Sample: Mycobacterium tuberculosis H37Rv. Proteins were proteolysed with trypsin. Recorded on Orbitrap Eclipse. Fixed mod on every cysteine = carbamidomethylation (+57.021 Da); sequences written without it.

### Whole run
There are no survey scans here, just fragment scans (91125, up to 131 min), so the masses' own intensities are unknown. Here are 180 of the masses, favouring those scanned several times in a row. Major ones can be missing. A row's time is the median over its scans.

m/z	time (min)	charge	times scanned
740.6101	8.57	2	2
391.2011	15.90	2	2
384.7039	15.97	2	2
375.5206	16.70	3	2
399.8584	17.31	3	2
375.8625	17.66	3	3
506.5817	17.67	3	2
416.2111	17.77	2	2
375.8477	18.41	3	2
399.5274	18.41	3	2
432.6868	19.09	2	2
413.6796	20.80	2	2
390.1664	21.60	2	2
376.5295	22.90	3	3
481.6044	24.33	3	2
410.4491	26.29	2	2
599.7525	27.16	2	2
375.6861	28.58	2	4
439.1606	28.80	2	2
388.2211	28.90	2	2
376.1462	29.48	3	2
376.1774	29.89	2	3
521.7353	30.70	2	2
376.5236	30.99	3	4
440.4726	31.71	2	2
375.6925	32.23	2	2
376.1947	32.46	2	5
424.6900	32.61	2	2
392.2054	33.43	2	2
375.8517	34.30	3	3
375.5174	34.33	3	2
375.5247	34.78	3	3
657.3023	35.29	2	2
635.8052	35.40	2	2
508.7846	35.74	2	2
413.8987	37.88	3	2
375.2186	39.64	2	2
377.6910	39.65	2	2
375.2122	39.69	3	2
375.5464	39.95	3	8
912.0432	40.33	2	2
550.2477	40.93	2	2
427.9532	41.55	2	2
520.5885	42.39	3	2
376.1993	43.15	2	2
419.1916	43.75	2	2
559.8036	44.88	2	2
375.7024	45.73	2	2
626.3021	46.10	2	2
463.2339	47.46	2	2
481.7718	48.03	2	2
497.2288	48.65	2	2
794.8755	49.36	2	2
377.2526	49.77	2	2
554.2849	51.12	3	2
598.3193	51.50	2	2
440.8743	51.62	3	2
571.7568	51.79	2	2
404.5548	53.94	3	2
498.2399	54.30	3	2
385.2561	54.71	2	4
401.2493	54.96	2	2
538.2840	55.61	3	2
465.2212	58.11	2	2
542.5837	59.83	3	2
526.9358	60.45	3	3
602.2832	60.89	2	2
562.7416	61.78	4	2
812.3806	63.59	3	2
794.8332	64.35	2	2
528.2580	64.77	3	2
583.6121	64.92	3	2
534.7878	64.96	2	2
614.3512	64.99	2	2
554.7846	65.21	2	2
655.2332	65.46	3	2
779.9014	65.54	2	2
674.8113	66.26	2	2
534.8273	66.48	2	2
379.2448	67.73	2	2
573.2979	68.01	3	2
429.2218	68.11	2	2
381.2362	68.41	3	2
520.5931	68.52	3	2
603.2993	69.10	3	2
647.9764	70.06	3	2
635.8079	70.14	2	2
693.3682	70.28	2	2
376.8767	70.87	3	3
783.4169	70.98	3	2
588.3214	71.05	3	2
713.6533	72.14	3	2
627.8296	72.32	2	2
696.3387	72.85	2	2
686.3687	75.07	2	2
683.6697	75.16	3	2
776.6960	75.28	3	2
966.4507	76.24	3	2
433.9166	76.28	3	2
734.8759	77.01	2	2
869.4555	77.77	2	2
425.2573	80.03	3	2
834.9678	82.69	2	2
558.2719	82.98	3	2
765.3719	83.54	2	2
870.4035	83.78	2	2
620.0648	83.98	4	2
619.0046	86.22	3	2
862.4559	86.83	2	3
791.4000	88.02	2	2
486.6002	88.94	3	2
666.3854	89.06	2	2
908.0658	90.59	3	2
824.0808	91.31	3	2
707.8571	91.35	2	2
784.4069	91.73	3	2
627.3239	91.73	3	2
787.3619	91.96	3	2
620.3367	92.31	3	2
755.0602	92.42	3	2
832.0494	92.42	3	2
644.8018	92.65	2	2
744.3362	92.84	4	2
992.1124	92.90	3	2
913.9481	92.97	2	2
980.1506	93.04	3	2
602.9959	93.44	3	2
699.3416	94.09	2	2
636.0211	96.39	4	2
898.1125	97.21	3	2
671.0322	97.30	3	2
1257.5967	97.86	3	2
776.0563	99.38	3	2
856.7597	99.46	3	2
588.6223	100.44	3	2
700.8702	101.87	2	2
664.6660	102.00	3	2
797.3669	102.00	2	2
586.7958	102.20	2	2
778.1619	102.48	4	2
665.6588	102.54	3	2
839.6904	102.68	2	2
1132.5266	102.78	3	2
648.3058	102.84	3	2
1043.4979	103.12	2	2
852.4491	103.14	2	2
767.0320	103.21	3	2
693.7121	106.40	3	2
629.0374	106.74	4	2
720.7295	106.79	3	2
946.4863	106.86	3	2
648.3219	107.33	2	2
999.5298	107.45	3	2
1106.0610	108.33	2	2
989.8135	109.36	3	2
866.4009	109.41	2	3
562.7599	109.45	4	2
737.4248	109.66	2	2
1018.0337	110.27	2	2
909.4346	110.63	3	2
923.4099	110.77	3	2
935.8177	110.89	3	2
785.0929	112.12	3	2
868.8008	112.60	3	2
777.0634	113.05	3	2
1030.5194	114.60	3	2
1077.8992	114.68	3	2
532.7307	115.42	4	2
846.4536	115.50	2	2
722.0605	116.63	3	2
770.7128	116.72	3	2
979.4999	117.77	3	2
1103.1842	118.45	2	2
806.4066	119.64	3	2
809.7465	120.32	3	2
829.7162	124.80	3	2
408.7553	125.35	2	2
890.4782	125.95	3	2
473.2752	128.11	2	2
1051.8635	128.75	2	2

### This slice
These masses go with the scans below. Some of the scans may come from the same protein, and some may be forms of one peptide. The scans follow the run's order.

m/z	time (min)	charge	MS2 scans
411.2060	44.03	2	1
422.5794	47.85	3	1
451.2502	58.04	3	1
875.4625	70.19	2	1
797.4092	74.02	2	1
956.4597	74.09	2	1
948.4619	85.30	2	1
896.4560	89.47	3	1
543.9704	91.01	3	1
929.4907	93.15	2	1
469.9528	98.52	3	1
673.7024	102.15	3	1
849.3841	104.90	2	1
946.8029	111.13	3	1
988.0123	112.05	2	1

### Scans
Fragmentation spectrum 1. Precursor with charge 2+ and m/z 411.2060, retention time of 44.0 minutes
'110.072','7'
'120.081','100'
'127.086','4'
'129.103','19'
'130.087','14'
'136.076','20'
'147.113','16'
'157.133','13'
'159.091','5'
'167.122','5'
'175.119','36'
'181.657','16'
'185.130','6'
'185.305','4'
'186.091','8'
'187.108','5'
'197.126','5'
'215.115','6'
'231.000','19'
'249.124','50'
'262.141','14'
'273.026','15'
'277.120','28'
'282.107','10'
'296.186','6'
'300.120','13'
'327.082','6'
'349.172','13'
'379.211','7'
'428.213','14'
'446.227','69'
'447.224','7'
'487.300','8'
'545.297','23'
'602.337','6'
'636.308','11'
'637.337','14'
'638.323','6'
Sequence: FEVPSDK
Probability correct: 0.99
Protein: Murein polymerase (ponA2, A0A5R1Z6W3)
Peaks accounted for: 120.081 imm. F | 446.227 y4+ | 249.124 a2+ | 277.120 b2+ | 545.297 y5+ | 129.103 y1-H2O+ | 147.113 y1+ | 262.141 y2+ | 130.087 y1-NH3+ | 428.213 y4-H2O+ | 349.172 y3+ | 300.120 internal PSD | 282.107 internal PSD-H2O

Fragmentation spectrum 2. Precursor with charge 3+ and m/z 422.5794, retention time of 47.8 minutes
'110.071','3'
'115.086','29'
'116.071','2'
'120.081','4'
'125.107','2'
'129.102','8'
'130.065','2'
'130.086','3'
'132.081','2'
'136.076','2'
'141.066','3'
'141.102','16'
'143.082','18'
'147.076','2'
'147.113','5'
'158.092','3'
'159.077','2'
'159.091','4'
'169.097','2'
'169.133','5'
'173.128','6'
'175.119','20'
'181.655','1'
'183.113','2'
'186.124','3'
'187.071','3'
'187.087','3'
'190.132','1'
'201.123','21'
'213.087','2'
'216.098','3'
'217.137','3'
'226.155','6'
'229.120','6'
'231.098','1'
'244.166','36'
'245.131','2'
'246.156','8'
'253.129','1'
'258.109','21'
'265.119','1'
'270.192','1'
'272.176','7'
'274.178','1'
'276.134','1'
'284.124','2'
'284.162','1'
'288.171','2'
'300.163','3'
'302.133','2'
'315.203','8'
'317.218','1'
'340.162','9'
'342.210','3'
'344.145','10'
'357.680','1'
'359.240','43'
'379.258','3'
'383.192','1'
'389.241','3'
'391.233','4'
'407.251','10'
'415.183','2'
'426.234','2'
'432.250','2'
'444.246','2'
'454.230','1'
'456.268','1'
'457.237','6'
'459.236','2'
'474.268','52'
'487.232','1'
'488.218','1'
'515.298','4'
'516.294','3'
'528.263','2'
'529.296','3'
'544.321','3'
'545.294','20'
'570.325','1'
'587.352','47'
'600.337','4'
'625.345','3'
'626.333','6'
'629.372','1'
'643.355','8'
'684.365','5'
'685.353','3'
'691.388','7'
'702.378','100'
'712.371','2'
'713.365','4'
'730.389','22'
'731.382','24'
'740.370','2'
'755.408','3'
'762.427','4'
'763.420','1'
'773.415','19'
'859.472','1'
Sequence: RLHPAFQQLR
Probability correct: 0.90
Protein: Alpha-1,4-glucan:maltose-1-phosphate maltosyltransferase (glgE, P9WQ17)
Peaks accounted for: 175.119 y1+ | 407.251 b3+ | 691.388 y5+ | 120.081 imm. F | 762.427 y6+ | 158.092 y1-NH3+ | 544.321 y4+ | 379.258 a3+ | 110.071 imm. H | 389.241 b3-H2O+ | 288.171 b5++ | 270.192 b2+ | 859.472 y7+
Apparently also in the isolation window: AADLDLAR/2 at m/z 422.73, with 143.082 b2+ | 246.156 y2+ | 258.109 b3+ | 359.240 y3+ | 474.268 y4+ | 587.352 y5+ | 702.378 y6+ | 773.415 y7+

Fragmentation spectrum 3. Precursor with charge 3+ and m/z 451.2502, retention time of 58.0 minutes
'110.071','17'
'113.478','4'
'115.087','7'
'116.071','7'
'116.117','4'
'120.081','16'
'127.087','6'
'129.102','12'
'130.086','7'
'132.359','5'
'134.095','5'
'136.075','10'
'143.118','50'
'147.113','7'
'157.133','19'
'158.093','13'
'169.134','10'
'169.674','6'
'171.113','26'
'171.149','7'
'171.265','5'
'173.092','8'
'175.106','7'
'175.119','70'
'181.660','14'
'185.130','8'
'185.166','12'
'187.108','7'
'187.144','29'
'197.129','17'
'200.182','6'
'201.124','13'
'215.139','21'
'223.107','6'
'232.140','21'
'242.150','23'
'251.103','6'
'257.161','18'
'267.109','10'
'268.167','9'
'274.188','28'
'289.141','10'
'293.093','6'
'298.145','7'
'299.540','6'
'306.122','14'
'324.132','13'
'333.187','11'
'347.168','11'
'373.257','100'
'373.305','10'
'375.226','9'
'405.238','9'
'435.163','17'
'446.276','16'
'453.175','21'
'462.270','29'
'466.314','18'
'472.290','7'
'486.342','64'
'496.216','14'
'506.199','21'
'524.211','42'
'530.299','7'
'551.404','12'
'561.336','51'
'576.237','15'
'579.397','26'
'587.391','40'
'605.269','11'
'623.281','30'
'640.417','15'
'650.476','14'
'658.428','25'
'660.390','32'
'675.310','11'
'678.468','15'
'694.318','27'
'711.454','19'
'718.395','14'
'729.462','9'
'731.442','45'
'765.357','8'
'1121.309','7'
Sequence: EGHEAVAATLVVR
Probability correct: 0.99
Protein: Alpha-1,4-glucan:maltose-1-phosphate maltosyltransferase (glgE, P9WQ17)
Peaks accounted for: 373.257 y3+ | 175.119 y1+ | 486.342 y4+ | 143.118 internal AV-CO | 524.211 b5+ | 587.391 y5+ | 623.281 b6+ | 187.144 internal TL-CO | 274.188 y2+ | 694.318 b7+ | 171.113 internal AV | 658.428 y6+ | 242.150 internal AVA | 506.199 b5-H2O+ | 453.175 b4+ | 215.139 internal TL | 711.454 y7-H2O+ | 257.161 y2-NH3+ | 110.071 imm. H | 197.129 internal TL-H2O | 435.163 b4-H2O+ | 640.417 y6-H2O+ | 496.216 a5+ | 306.122 b3-H2O+ | 324.132 b3+ | 158.093 y1-NH3+ | 605.269 b6-H2O+ | 267.109 internal HE | 729.462 y7+ | 765.357 b8+ | 173.092 internal AT

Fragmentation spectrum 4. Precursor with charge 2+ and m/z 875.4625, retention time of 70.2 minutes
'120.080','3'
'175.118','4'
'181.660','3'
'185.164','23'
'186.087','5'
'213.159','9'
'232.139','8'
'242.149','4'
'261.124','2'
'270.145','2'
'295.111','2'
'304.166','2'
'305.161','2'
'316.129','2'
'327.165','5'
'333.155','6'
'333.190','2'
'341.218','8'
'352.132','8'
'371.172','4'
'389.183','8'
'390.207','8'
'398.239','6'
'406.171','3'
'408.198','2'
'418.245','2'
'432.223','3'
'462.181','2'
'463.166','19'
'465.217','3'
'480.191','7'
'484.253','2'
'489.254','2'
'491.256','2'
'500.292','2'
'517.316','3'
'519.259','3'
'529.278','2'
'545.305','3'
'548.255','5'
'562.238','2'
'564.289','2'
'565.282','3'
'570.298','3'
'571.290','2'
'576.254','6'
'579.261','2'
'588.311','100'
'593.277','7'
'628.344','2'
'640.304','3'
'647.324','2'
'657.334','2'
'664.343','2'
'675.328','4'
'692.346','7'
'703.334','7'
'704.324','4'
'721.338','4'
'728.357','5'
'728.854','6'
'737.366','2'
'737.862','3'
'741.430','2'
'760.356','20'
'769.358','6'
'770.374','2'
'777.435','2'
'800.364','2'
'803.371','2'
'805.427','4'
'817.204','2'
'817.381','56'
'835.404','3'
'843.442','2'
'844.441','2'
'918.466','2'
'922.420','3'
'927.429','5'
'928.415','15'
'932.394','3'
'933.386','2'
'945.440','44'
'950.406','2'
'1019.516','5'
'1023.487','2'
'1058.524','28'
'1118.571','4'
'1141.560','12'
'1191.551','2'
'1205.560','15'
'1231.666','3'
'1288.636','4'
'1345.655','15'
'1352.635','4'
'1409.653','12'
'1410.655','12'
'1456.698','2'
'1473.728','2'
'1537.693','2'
Sequence: NYQLLVTAQTDAEKR
Probability correct: 0.90
Protein: Murein polymerase (ponA2, A0A5R1Z6W3)
Peaks accounted for: 1019.516 y9+ | 1118.571 y10+ | 175.118 y1+ | 406.171 b3+ | 1231.666 y11+ | 519.259 b4+ | 918.466 y8+
Apparently also in the isolation window: VIQGFM(+15.99)IQGGDPTGTGR/2 at m/z 875.43, with 213.159 b2+ | 232.139 y2+ | 333.190 y3+ | 341.218 b3+ | 390.207 y4+ | 398.239 b4+ | 491.256 y5+ | 545.305 b5+ | 588.311 y6+ | 692.346 b6+ | 703.334 y7+ | 760.356 y8+ | 805.427 b7+ | 817.381 y9+ | 945.440 y10+ | 1058.524 y11+ | 1205.560 y12+ | 1352.635 y13+ | 1409.653 y14+

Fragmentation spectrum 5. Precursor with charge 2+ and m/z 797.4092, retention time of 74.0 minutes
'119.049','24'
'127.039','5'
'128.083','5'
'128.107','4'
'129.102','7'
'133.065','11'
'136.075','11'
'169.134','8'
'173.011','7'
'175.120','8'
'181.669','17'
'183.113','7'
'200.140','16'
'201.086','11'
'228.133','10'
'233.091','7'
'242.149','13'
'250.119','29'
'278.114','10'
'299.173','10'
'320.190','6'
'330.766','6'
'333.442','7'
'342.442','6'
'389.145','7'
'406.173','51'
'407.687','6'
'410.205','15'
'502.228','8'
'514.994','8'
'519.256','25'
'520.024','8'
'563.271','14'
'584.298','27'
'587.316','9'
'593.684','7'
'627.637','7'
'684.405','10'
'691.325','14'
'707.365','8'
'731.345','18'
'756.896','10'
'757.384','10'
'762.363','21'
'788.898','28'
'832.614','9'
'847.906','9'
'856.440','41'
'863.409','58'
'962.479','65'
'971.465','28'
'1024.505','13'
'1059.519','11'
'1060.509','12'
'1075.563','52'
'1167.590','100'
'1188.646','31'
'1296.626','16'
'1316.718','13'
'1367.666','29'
Relative to scan 4, this peptide measures about 156.11 Da lighter. The peaks in common include that scan's b3+ and b4+. Moved by the same mass: that scan's y8+ to 762.363 (y7+ here), y9+ to 863.409 (y8+ here), y10+ to 962.479 (y9+ here), y11+ to 1075.563 (y10+ here).
Sequence: NYQLLVTAQTDAEK
Probability correct: 0.99
Protein: Murein polymerase (ponA2, A0A5R1Z6W3)
Peaks accounted for: 962.479 y9+ | 863.409 y8+ | 1075.563 y10+ | 406.173 b3+ | 1188.646 y11+ | 250.119 a2+ | 788.898 precursor-NH3++ | 519.256 b4+ | 762.363 y7+ | 691.325 y6+ | 563.271 y5+ | 242.149 internal QL | 136.075 imm. Y | 201.086 internal AE | 278.114 b2+ | 502.228 b4-NH3+ | 129.102 y1-H2O+ | 389.145 b3-NH3+
Apparently also in the isolation window: QVAEPVDGPWANGVR/2 at m/z 797.90, with 175.120 y1+ | 228.133 b2+ | 299.173 b3+ | 856.440 y8+ | 971.465 y9+ | 1167.590 y11+ | 1296.626 y12+ | 1367.666 y13+

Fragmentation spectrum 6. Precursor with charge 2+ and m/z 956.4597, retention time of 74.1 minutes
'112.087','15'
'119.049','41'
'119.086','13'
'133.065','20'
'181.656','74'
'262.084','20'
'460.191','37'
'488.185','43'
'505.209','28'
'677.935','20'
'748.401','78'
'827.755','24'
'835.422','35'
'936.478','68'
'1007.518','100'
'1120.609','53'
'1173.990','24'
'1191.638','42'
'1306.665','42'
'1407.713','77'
Sequence: GSM(+15.99)NVTDALATSPNTAFAK
Probability correct: 0.90
Protein: Murein polymerase (ponA2, A0A5R1Z6W3)
Peaks accounted for: 1007.518 y10+ | 748.401 y7+ | 1407.713 y14+ | 936.478 y9+ | 1120.609 y11+ | 488.185 b5-NH3+ | 1191.638 y12+ | 1306.665 y13+ | 505.209 b5+ | 262.084 internal M(+15.99)N

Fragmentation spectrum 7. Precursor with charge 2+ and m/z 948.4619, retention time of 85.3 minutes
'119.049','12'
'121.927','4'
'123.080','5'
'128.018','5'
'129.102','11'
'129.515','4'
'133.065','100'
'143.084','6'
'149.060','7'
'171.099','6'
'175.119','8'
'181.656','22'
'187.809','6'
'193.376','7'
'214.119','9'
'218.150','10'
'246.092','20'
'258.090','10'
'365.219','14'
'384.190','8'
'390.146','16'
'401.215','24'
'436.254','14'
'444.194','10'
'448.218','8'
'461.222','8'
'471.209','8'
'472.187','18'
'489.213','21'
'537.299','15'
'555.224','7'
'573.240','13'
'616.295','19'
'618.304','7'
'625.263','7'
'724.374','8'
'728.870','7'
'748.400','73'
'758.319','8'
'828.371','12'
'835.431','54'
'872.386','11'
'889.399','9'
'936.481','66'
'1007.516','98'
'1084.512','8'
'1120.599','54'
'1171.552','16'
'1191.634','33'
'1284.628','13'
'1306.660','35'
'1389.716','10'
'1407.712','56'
Against scan 6, this peptide measures about 16.00 Da lighter. Recurring here: that scan's y7+, y9+, y10+, y11+, y12+, y13+ and y14+. Shifted by that mass: that scan's b5+ to 489.213.
Sequence: GSMNVTDALATSPNTAFAK
Probability correct: 0.99
Protein: Murein polymerase (ponA2, A0A5R1Z6W3)
Peaks accounted for: 1007.516 y10+ | 748.400 y7+ | 936.481 y9+ | 1407.712 y14+ | 835.431 y8+ | 1120.599 y11+ | 1306.660 y13+ | 1191.634 y12+ | 489.213 b5+ | 246.092 internal MN | 472.187 b5-NH3+ | 390.146 b4+ | 537.299 y5+ | 365.219 y3+ | 436.254 y4+ | 573.240 b6-NH3+ | 129.102 y1-H2O+ | 872.386 b9-NH3+ | 1389.716 y14-H2O+ | 258.090 b3-H2O+ | 218.150 y2+ | 214.119 internal NV | 889.399 b9+ | 758.319 b8-H2O+ | 384.190 internal PNTA

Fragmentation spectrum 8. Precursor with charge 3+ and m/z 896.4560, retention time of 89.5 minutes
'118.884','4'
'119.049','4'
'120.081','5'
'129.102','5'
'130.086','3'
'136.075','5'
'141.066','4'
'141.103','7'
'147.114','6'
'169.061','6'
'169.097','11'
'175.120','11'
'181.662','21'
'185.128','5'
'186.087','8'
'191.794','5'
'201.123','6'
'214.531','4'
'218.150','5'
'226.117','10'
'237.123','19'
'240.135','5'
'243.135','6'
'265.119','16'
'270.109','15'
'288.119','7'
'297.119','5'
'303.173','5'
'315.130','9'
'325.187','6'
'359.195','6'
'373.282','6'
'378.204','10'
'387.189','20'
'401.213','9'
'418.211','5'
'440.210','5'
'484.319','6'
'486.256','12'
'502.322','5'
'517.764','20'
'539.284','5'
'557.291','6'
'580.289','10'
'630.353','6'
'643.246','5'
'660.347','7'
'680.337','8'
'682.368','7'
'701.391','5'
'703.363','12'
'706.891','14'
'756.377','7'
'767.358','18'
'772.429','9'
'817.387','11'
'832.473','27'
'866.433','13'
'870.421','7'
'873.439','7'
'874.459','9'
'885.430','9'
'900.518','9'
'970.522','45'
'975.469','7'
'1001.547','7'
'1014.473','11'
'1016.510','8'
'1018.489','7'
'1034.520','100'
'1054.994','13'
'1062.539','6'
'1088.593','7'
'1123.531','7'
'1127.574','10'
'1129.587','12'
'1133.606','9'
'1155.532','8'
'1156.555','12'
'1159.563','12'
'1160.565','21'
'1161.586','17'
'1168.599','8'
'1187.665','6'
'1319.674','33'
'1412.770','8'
Sequence: ASEVVANGSAQLLEGQVPAVSTM(+15.99)VDAK
Probability correct: 0.99
Protein: Murein polymerase (ponA2, A0A5R1Z6W3)
Peaks accounted for: 1034.520 y10+ | 970.522 y10-CH4SO+ | 387.189 b4+ | 517.764 y10++ | 767.358 y7+ | 270.109 b3-H2O+ | 866.433 y8+ | 486.256 b5+ | 703.363 y7-CH4SO+ | 1014.473 b11+ | 1127.574 b12+ | 315.130 internal EGQ | 1133.606 y11+ | 680.337 y6+ | 1016.510 y10-H2O+ | 288.119 b3+ | 359.195 a4+ | 557.291 b6+ | 201.123 y2-NH3+ | 147.114 y1+ | 325.187 internal QVP | 539.284 b6-H2O+ | 218.150 y2+ | 297.119 internal EGQ-H2O | 129.102 y1-H2O+ | 141.066 b2-H2O+ | 130.086 y1-NH3+
Apparently also in the isolation window: TYLAMCSVEGGM(+15.99)EIEEVAATKPER/3 at m/z 896.42, with 175.120 y1+ | 265.119 b2+ | 378.204 b3+ | 401.213 y3+ | 701.391 y6+ | 772.429 y7+ | 1129.587 y10+

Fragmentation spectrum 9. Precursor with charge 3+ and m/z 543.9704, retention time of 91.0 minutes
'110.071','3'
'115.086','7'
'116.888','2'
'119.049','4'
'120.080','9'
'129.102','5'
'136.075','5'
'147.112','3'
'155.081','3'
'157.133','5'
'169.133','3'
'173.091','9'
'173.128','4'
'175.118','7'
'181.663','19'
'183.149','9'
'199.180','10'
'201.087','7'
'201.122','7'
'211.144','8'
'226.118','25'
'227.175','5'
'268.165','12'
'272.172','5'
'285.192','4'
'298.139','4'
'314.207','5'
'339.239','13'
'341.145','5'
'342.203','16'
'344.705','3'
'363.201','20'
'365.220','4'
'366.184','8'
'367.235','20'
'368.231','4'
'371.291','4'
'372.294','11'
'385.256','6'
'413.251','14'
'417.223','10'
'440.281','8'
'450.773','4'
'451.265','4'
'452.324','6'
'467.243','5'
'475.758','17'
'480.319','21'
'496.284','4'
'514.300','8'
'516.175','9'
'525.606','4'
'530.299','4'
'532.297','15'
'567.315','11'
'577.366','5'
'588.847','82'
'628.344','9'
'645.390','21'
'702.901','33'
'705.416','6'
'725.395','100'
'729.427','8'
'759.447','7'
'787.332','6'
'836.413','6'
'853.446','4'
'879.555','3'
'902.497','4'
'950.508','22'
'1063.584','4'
Sequence: AEPLGVLPQPNELPR
Probability correct: 0.99
Protein: Murein polymerase (ponA2, A0A5R1Z6W3)
Peaks accounted for: 725.395 y6+ | 950.508 y8+ | 480.319 internal PLGVL | 363.201 y6++ | 367.235 internal PLGV | 475.758 y8++ | 532.297 y9++ | 268.165 internal PLG | 567.315 b6+ | 628.344 y5+ | 173.091 a2+ | 514.300 y4+ | 175.118 y1+ | 201.087 b2+ | 759.447 b8-H2O+ | 385.256 y3+ | 272.172 y2+ | 341.145 internal PNE | 467.243 y8-NH3++ | 853.446 y7+ | 368.231 y3-NH3+ | 496.284 y4-H2O+ | 298.139 b3+ | 1063.584 y9+

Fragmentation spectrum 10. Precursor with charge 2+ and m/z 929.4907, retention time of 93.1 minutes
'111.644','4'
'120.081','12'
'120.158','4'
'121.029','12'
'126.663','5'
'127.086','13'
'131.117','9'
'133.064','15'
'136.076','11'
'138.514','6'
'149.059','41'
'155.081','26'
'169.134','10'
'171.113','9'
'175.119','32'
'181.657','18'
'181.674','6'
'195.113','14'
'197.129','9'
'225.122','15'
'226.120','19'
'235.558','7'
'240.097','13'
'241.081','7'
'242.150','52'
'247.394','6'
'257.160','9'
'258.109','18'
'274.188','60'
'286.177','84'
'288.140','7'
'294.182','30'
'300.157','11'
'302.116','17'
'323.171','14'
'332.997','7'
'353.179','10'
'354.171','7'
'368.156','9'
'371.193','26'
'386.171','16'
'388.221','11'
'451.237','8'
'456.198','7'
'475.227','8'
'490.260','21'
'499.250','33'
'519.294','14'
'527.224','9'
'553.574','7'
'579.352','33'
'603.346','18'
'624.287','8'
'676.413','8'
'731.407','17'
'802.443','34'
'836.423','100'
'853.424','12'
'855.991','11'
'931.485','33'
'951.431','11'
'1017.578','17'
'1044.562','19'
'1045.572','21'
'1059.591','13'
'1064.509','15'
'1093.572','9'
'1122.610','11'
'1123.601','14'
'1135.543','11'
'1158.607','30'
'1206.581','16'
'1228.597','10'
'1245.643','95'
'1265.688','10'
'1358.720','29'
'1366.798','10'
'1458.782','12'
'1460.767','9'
Sequence: no peptide assigned

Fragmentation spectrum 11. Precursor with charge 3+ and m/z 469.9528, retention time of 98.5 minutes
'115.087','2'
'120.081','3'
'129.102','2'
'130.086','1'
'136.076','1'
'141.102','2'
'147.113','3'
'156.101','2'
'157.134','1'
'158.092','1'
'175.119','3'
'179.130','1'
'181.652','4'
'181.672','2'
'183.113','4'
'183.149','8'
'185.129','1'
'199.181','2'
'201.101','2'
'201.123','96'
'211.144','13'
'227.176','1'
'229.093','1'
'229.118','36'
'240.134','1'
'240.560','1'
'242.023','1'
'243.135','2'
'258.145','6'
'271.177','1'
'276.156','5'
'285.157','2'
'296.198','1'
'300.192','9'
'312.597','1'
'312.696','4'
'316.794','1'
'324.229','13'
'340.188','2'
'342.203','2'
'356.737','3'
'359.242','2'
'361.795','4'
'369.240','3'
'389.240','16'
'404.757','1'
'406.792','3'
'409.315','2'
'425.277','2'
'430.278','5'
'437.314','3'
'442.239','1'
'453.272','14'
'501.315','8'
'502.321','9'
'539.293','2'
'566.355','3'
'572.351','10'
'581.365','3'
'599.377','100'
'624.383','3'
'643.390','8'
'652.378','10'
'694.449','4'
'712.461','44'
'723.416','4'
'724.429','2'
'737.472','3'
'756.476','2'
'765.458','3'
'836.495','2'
Sequence: GLRDPLLAAAAALR
Probability correct: 0.90
Protein: Alpha-1,4-glucan:maltose-1-phosphate maltosyltransferase (glgE, P9WQ17)
Peaks accounted for: 572.351 y6+ | 652.378 b6+ | 501.315 y5+ | 643.390 y7+ | 430.278 y4+ | 765.458 b7+ | 624.383 a6+ | 175.119 y1+ | 737.472 a7+ | 359.242 y3+ | 836.495 b8+ | 756.476 y8+ | 539.293 b5+ | 442.239 b4+ | 158.092 y1-NH3+ | 271.177 y2-NH3+

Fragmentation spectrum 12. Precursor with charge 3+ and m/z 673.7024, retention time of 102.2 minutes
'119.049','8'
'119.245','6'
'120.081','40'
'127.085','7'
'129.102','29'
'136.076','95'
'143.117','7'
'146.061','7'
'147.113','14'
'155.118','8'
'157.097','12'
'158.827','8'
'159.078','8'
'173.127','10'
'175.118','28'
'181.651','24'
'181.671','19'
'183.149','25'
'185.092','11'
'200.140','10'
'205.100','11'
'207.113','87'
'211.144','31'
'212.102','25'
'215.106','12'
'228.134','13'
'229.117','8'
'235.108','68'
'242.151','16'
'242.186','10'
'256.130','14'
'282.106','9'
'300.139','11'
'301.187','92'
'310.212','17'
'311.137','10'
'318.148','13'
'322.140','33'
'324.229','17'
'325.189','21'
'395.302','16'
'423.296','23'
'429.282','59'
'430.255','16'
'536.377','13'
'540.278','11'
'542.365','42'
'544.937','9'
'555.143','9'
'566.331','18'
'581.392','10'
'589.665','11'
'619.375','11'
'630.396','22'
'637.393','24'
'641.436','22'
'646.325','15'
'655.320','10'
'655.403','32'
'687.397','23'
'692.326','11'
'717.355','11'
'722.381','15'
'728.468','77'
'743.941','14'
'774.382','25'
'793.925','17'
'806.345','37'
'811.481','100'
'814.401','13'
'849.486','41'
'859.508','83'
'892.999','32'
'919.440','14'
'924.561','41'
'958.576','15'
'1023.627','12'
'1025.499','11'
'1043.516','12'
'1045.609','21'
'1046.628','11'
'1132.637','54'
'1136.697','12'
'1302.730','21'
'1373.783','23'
Sequence: YASPNLAGISSVMSVIKPGK
Probability correct: 0.99
Protein: Murein polymerase (ponA2, A0A5R1Z6W3)
Peaks accounted for: 136.076 imm. Y | 301.187 y3+ | 207.113 a2+ | 859.508 y8+ | 728.468 y7+ | 235.108 b2+ | 429.282 y4+ | 1132.637 y11+ | 542.365 y5+ | 849.486 y17++ | 322.140 b3+ | 892.999 y18++ | 129.102 y1-H2O+ | 774.382 b8+ | 212.102 internal PN | 1373.783 y14+ | 687.397 y14++ | 641.436 y6+ | 1045.609 y10+ | 325.189 internal PNL | 566.331 internal PNLAGI | 242.151 internal LAG | 430.255 y8++ | 646.325 b6+ | 958.576 y9+ | 147.113 y1+ | 256.130 internal ASP | 743.941 y15++ | 228.134 internal NL | 318.148 internal SVM | 157.097 internal SP-CO | 1043.516 b11-H2O+ | 185.092 internal SP | 717.355 b7+ | 300.139 internal SVM-H2O | 200.140 internal NL-CO | 242.186 internal IK | 159.078 internal AS
Apparently also in the isolation window: LPLVLPAVQIAGR/2 at m/z 673.93, with 175.118 y1+ | 211.144 b2+ | 324.229 b3+ | 423.296 b4+ | 536.377 b5+ | 811.481 y8+ | 924.561 y9+ | 1023.627 y10+

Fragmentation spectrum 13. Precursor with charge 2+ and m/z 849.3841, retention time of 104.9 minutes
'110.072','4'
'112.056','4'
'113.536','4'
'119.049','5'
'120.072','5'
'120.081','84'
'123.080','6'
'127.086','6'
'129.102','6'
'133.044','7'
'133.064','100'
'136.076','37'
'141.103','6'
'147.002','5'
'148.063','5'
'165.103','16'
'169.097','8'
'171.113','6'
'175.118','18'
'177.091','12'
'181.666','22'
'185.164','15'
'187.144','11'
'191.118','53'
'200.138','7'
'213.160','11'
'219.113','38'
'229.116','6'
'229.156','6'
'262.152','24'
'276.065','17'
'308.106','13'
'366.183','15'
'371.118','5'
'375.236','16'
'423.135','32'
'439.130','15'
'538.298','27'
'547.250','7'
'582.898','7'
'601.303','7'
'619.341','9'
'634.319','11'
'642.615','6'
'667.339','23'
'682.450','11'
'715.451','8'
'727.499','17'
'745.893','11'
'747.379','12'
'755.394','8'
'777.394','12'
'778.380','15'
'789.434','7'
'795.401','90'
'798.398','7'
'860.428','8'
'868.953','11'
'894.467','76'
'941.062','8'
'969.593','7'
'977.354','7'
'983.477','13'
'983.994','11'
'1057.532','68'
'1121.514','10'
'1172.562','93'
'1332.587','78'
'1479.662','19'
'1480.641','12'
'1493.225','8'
Sequence: AFFCDYVQEYLSR
Probability correct: 0.99
Protein: Murein polymerase (ponA2, A0A5R1Z6W3)
Peaks accounted for: 1172.562 y9+ | 795.401 y6+ | 120.081 imm. F | 1332.587 y10+ | 894.467 y7+ | 1057.532 y8+ | 191.118 a2+ | 219.113 b2+ | 136.076 imm. Y | 423.135 internal FCD | 538.298 y4+ | 262.152 y2+ | 667.339 y5+ | 1479.662 y11+ | 175.118 y1+ | 276.065 internal CD | 375.236 y3+ | 366.183 b3+ | 439.130 internal CDY | 778.380 y6-NH3+ | 308.106 internal FC | 777.394 y6-H2O+ | 133.044 imm. C(cam)

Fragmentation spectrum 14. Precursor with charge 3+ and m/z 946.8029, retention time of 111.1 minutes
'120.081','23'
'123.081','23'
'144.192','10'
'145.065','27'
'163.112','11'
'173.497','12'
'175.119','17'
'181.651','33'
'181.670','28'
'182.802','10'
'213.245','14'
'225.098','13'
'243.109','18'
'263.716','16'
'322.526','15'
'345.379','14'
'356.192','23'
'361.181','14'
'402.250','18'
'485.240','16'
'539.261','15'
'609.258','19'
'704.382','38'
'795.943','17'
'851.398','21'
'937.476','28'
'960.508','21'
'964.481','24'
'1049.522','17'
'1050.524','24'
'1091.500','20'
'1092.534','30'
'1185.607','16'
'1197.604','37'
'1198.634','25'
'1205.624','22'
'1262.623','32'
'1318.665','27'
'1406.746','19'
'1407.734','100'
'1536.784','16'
Sequence: none found

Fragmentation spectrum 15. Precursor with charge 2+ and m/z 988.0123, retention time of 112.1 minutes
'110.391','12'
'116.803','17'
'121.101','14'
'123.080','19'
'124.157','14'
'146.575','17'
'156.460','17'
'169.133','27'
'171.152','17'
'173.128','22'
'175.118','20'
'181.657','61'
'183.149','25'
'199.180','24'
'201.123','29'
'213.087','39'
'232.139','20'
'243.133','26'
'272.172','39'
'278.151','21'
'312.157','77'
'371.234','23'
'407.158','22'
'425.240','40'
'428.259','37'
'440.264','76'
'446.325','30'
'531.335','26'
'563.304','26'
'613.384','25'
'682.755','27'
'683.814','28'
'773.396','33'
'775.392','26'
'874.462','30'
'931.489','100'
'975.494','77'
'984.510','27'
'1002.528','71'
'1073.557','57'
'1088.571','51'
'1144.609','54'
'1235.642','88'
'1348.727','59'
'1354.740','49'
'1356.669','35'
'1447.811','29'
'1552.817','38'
Sequence: TVDPDVLFLSEAFTPPAR
Probability correct: 0.90
Protein: Alpha-1,4-glucan:maltose-1-phosphate maltosyltransferase (glgE, P9WQ17)
Peaks accounted for: 1235.642 y11+ | 975.494 y9+ | 312.157 internal VDP | 440.264 y4+ | 1348.727 y12+ | 1088.571 y10+ | 425.240 internal PDVL | 773.396 y14-NH3++ | 201.123 b2+ | 1447.811 y13+ | 173.128 a2+ | 175.118 y1+
Apparently also in the isolation window: ELLDGATGVQLVDVPTPLAAAGVDESLVGR/3 at m/z 988.19, with 232.139 y2+ | 243.133 b2+ | 775.392 y7+ | 874.462 y8+ | 931.489 y9+ | 1002.528 y10+ | 1073.557 y11+ | 1354.740 y14+

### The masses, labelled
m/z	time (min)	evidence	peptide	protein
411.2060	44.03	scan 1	FEVPSDK	ponA2
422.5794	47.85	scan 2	RLHPAFQQLR	glgE
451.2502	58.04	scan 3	EGHEAVAATLVVR	glgE
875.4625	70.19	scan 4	NYQLLVTAQTDAEKR	ponA2
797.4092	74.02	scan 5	NYQLLVTAQTDAEK	ponA2
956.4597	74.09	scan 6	GSM(+15.99)NVTDALATSPNTAFAK	ponA2
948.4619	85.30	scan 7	GSMNVTDALATSPNTAFAK	ponA2
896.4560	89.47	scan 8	ASEVVANGSAQLLEGQVPAVSTM(+15.99)VDAK	ponA2
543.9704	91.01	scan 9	AEPLGVLPQPNELPR	ponA2
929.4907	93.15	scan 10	unknown	-
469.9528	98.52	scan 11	GLRDPLLAAAAALR	glgE
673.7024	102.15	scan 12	YASPNLAGISSVMSVIKPGK	ponA2
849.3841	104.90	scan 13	AFFCDYVQEYLSR	ponA2
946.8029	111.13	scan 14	unknown	-
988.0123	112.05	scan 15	TVDPDVLFLSEAFTPPAR	glgE

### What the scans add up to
- Scans 1, 4, 5, 6, 7, 8, 9, 12 and 13: 8 peptides of Murein polymerase (ponA2, A0A5R1Z6W3). These scans cover residues 43-69, 82-88, 143-157, 272-286, 295-307, 341-360 and 453-471 of its 810 residues.
- Scans 2, 3, 11 and 15: 4 peptides of Alpha-1,4-glucan:maltose-1-phosphate maltosyltransferase (glgE, P9WQ17). These scans cover residues 51-63, 171-184, 437-454 and 587-596 of its 701 residues.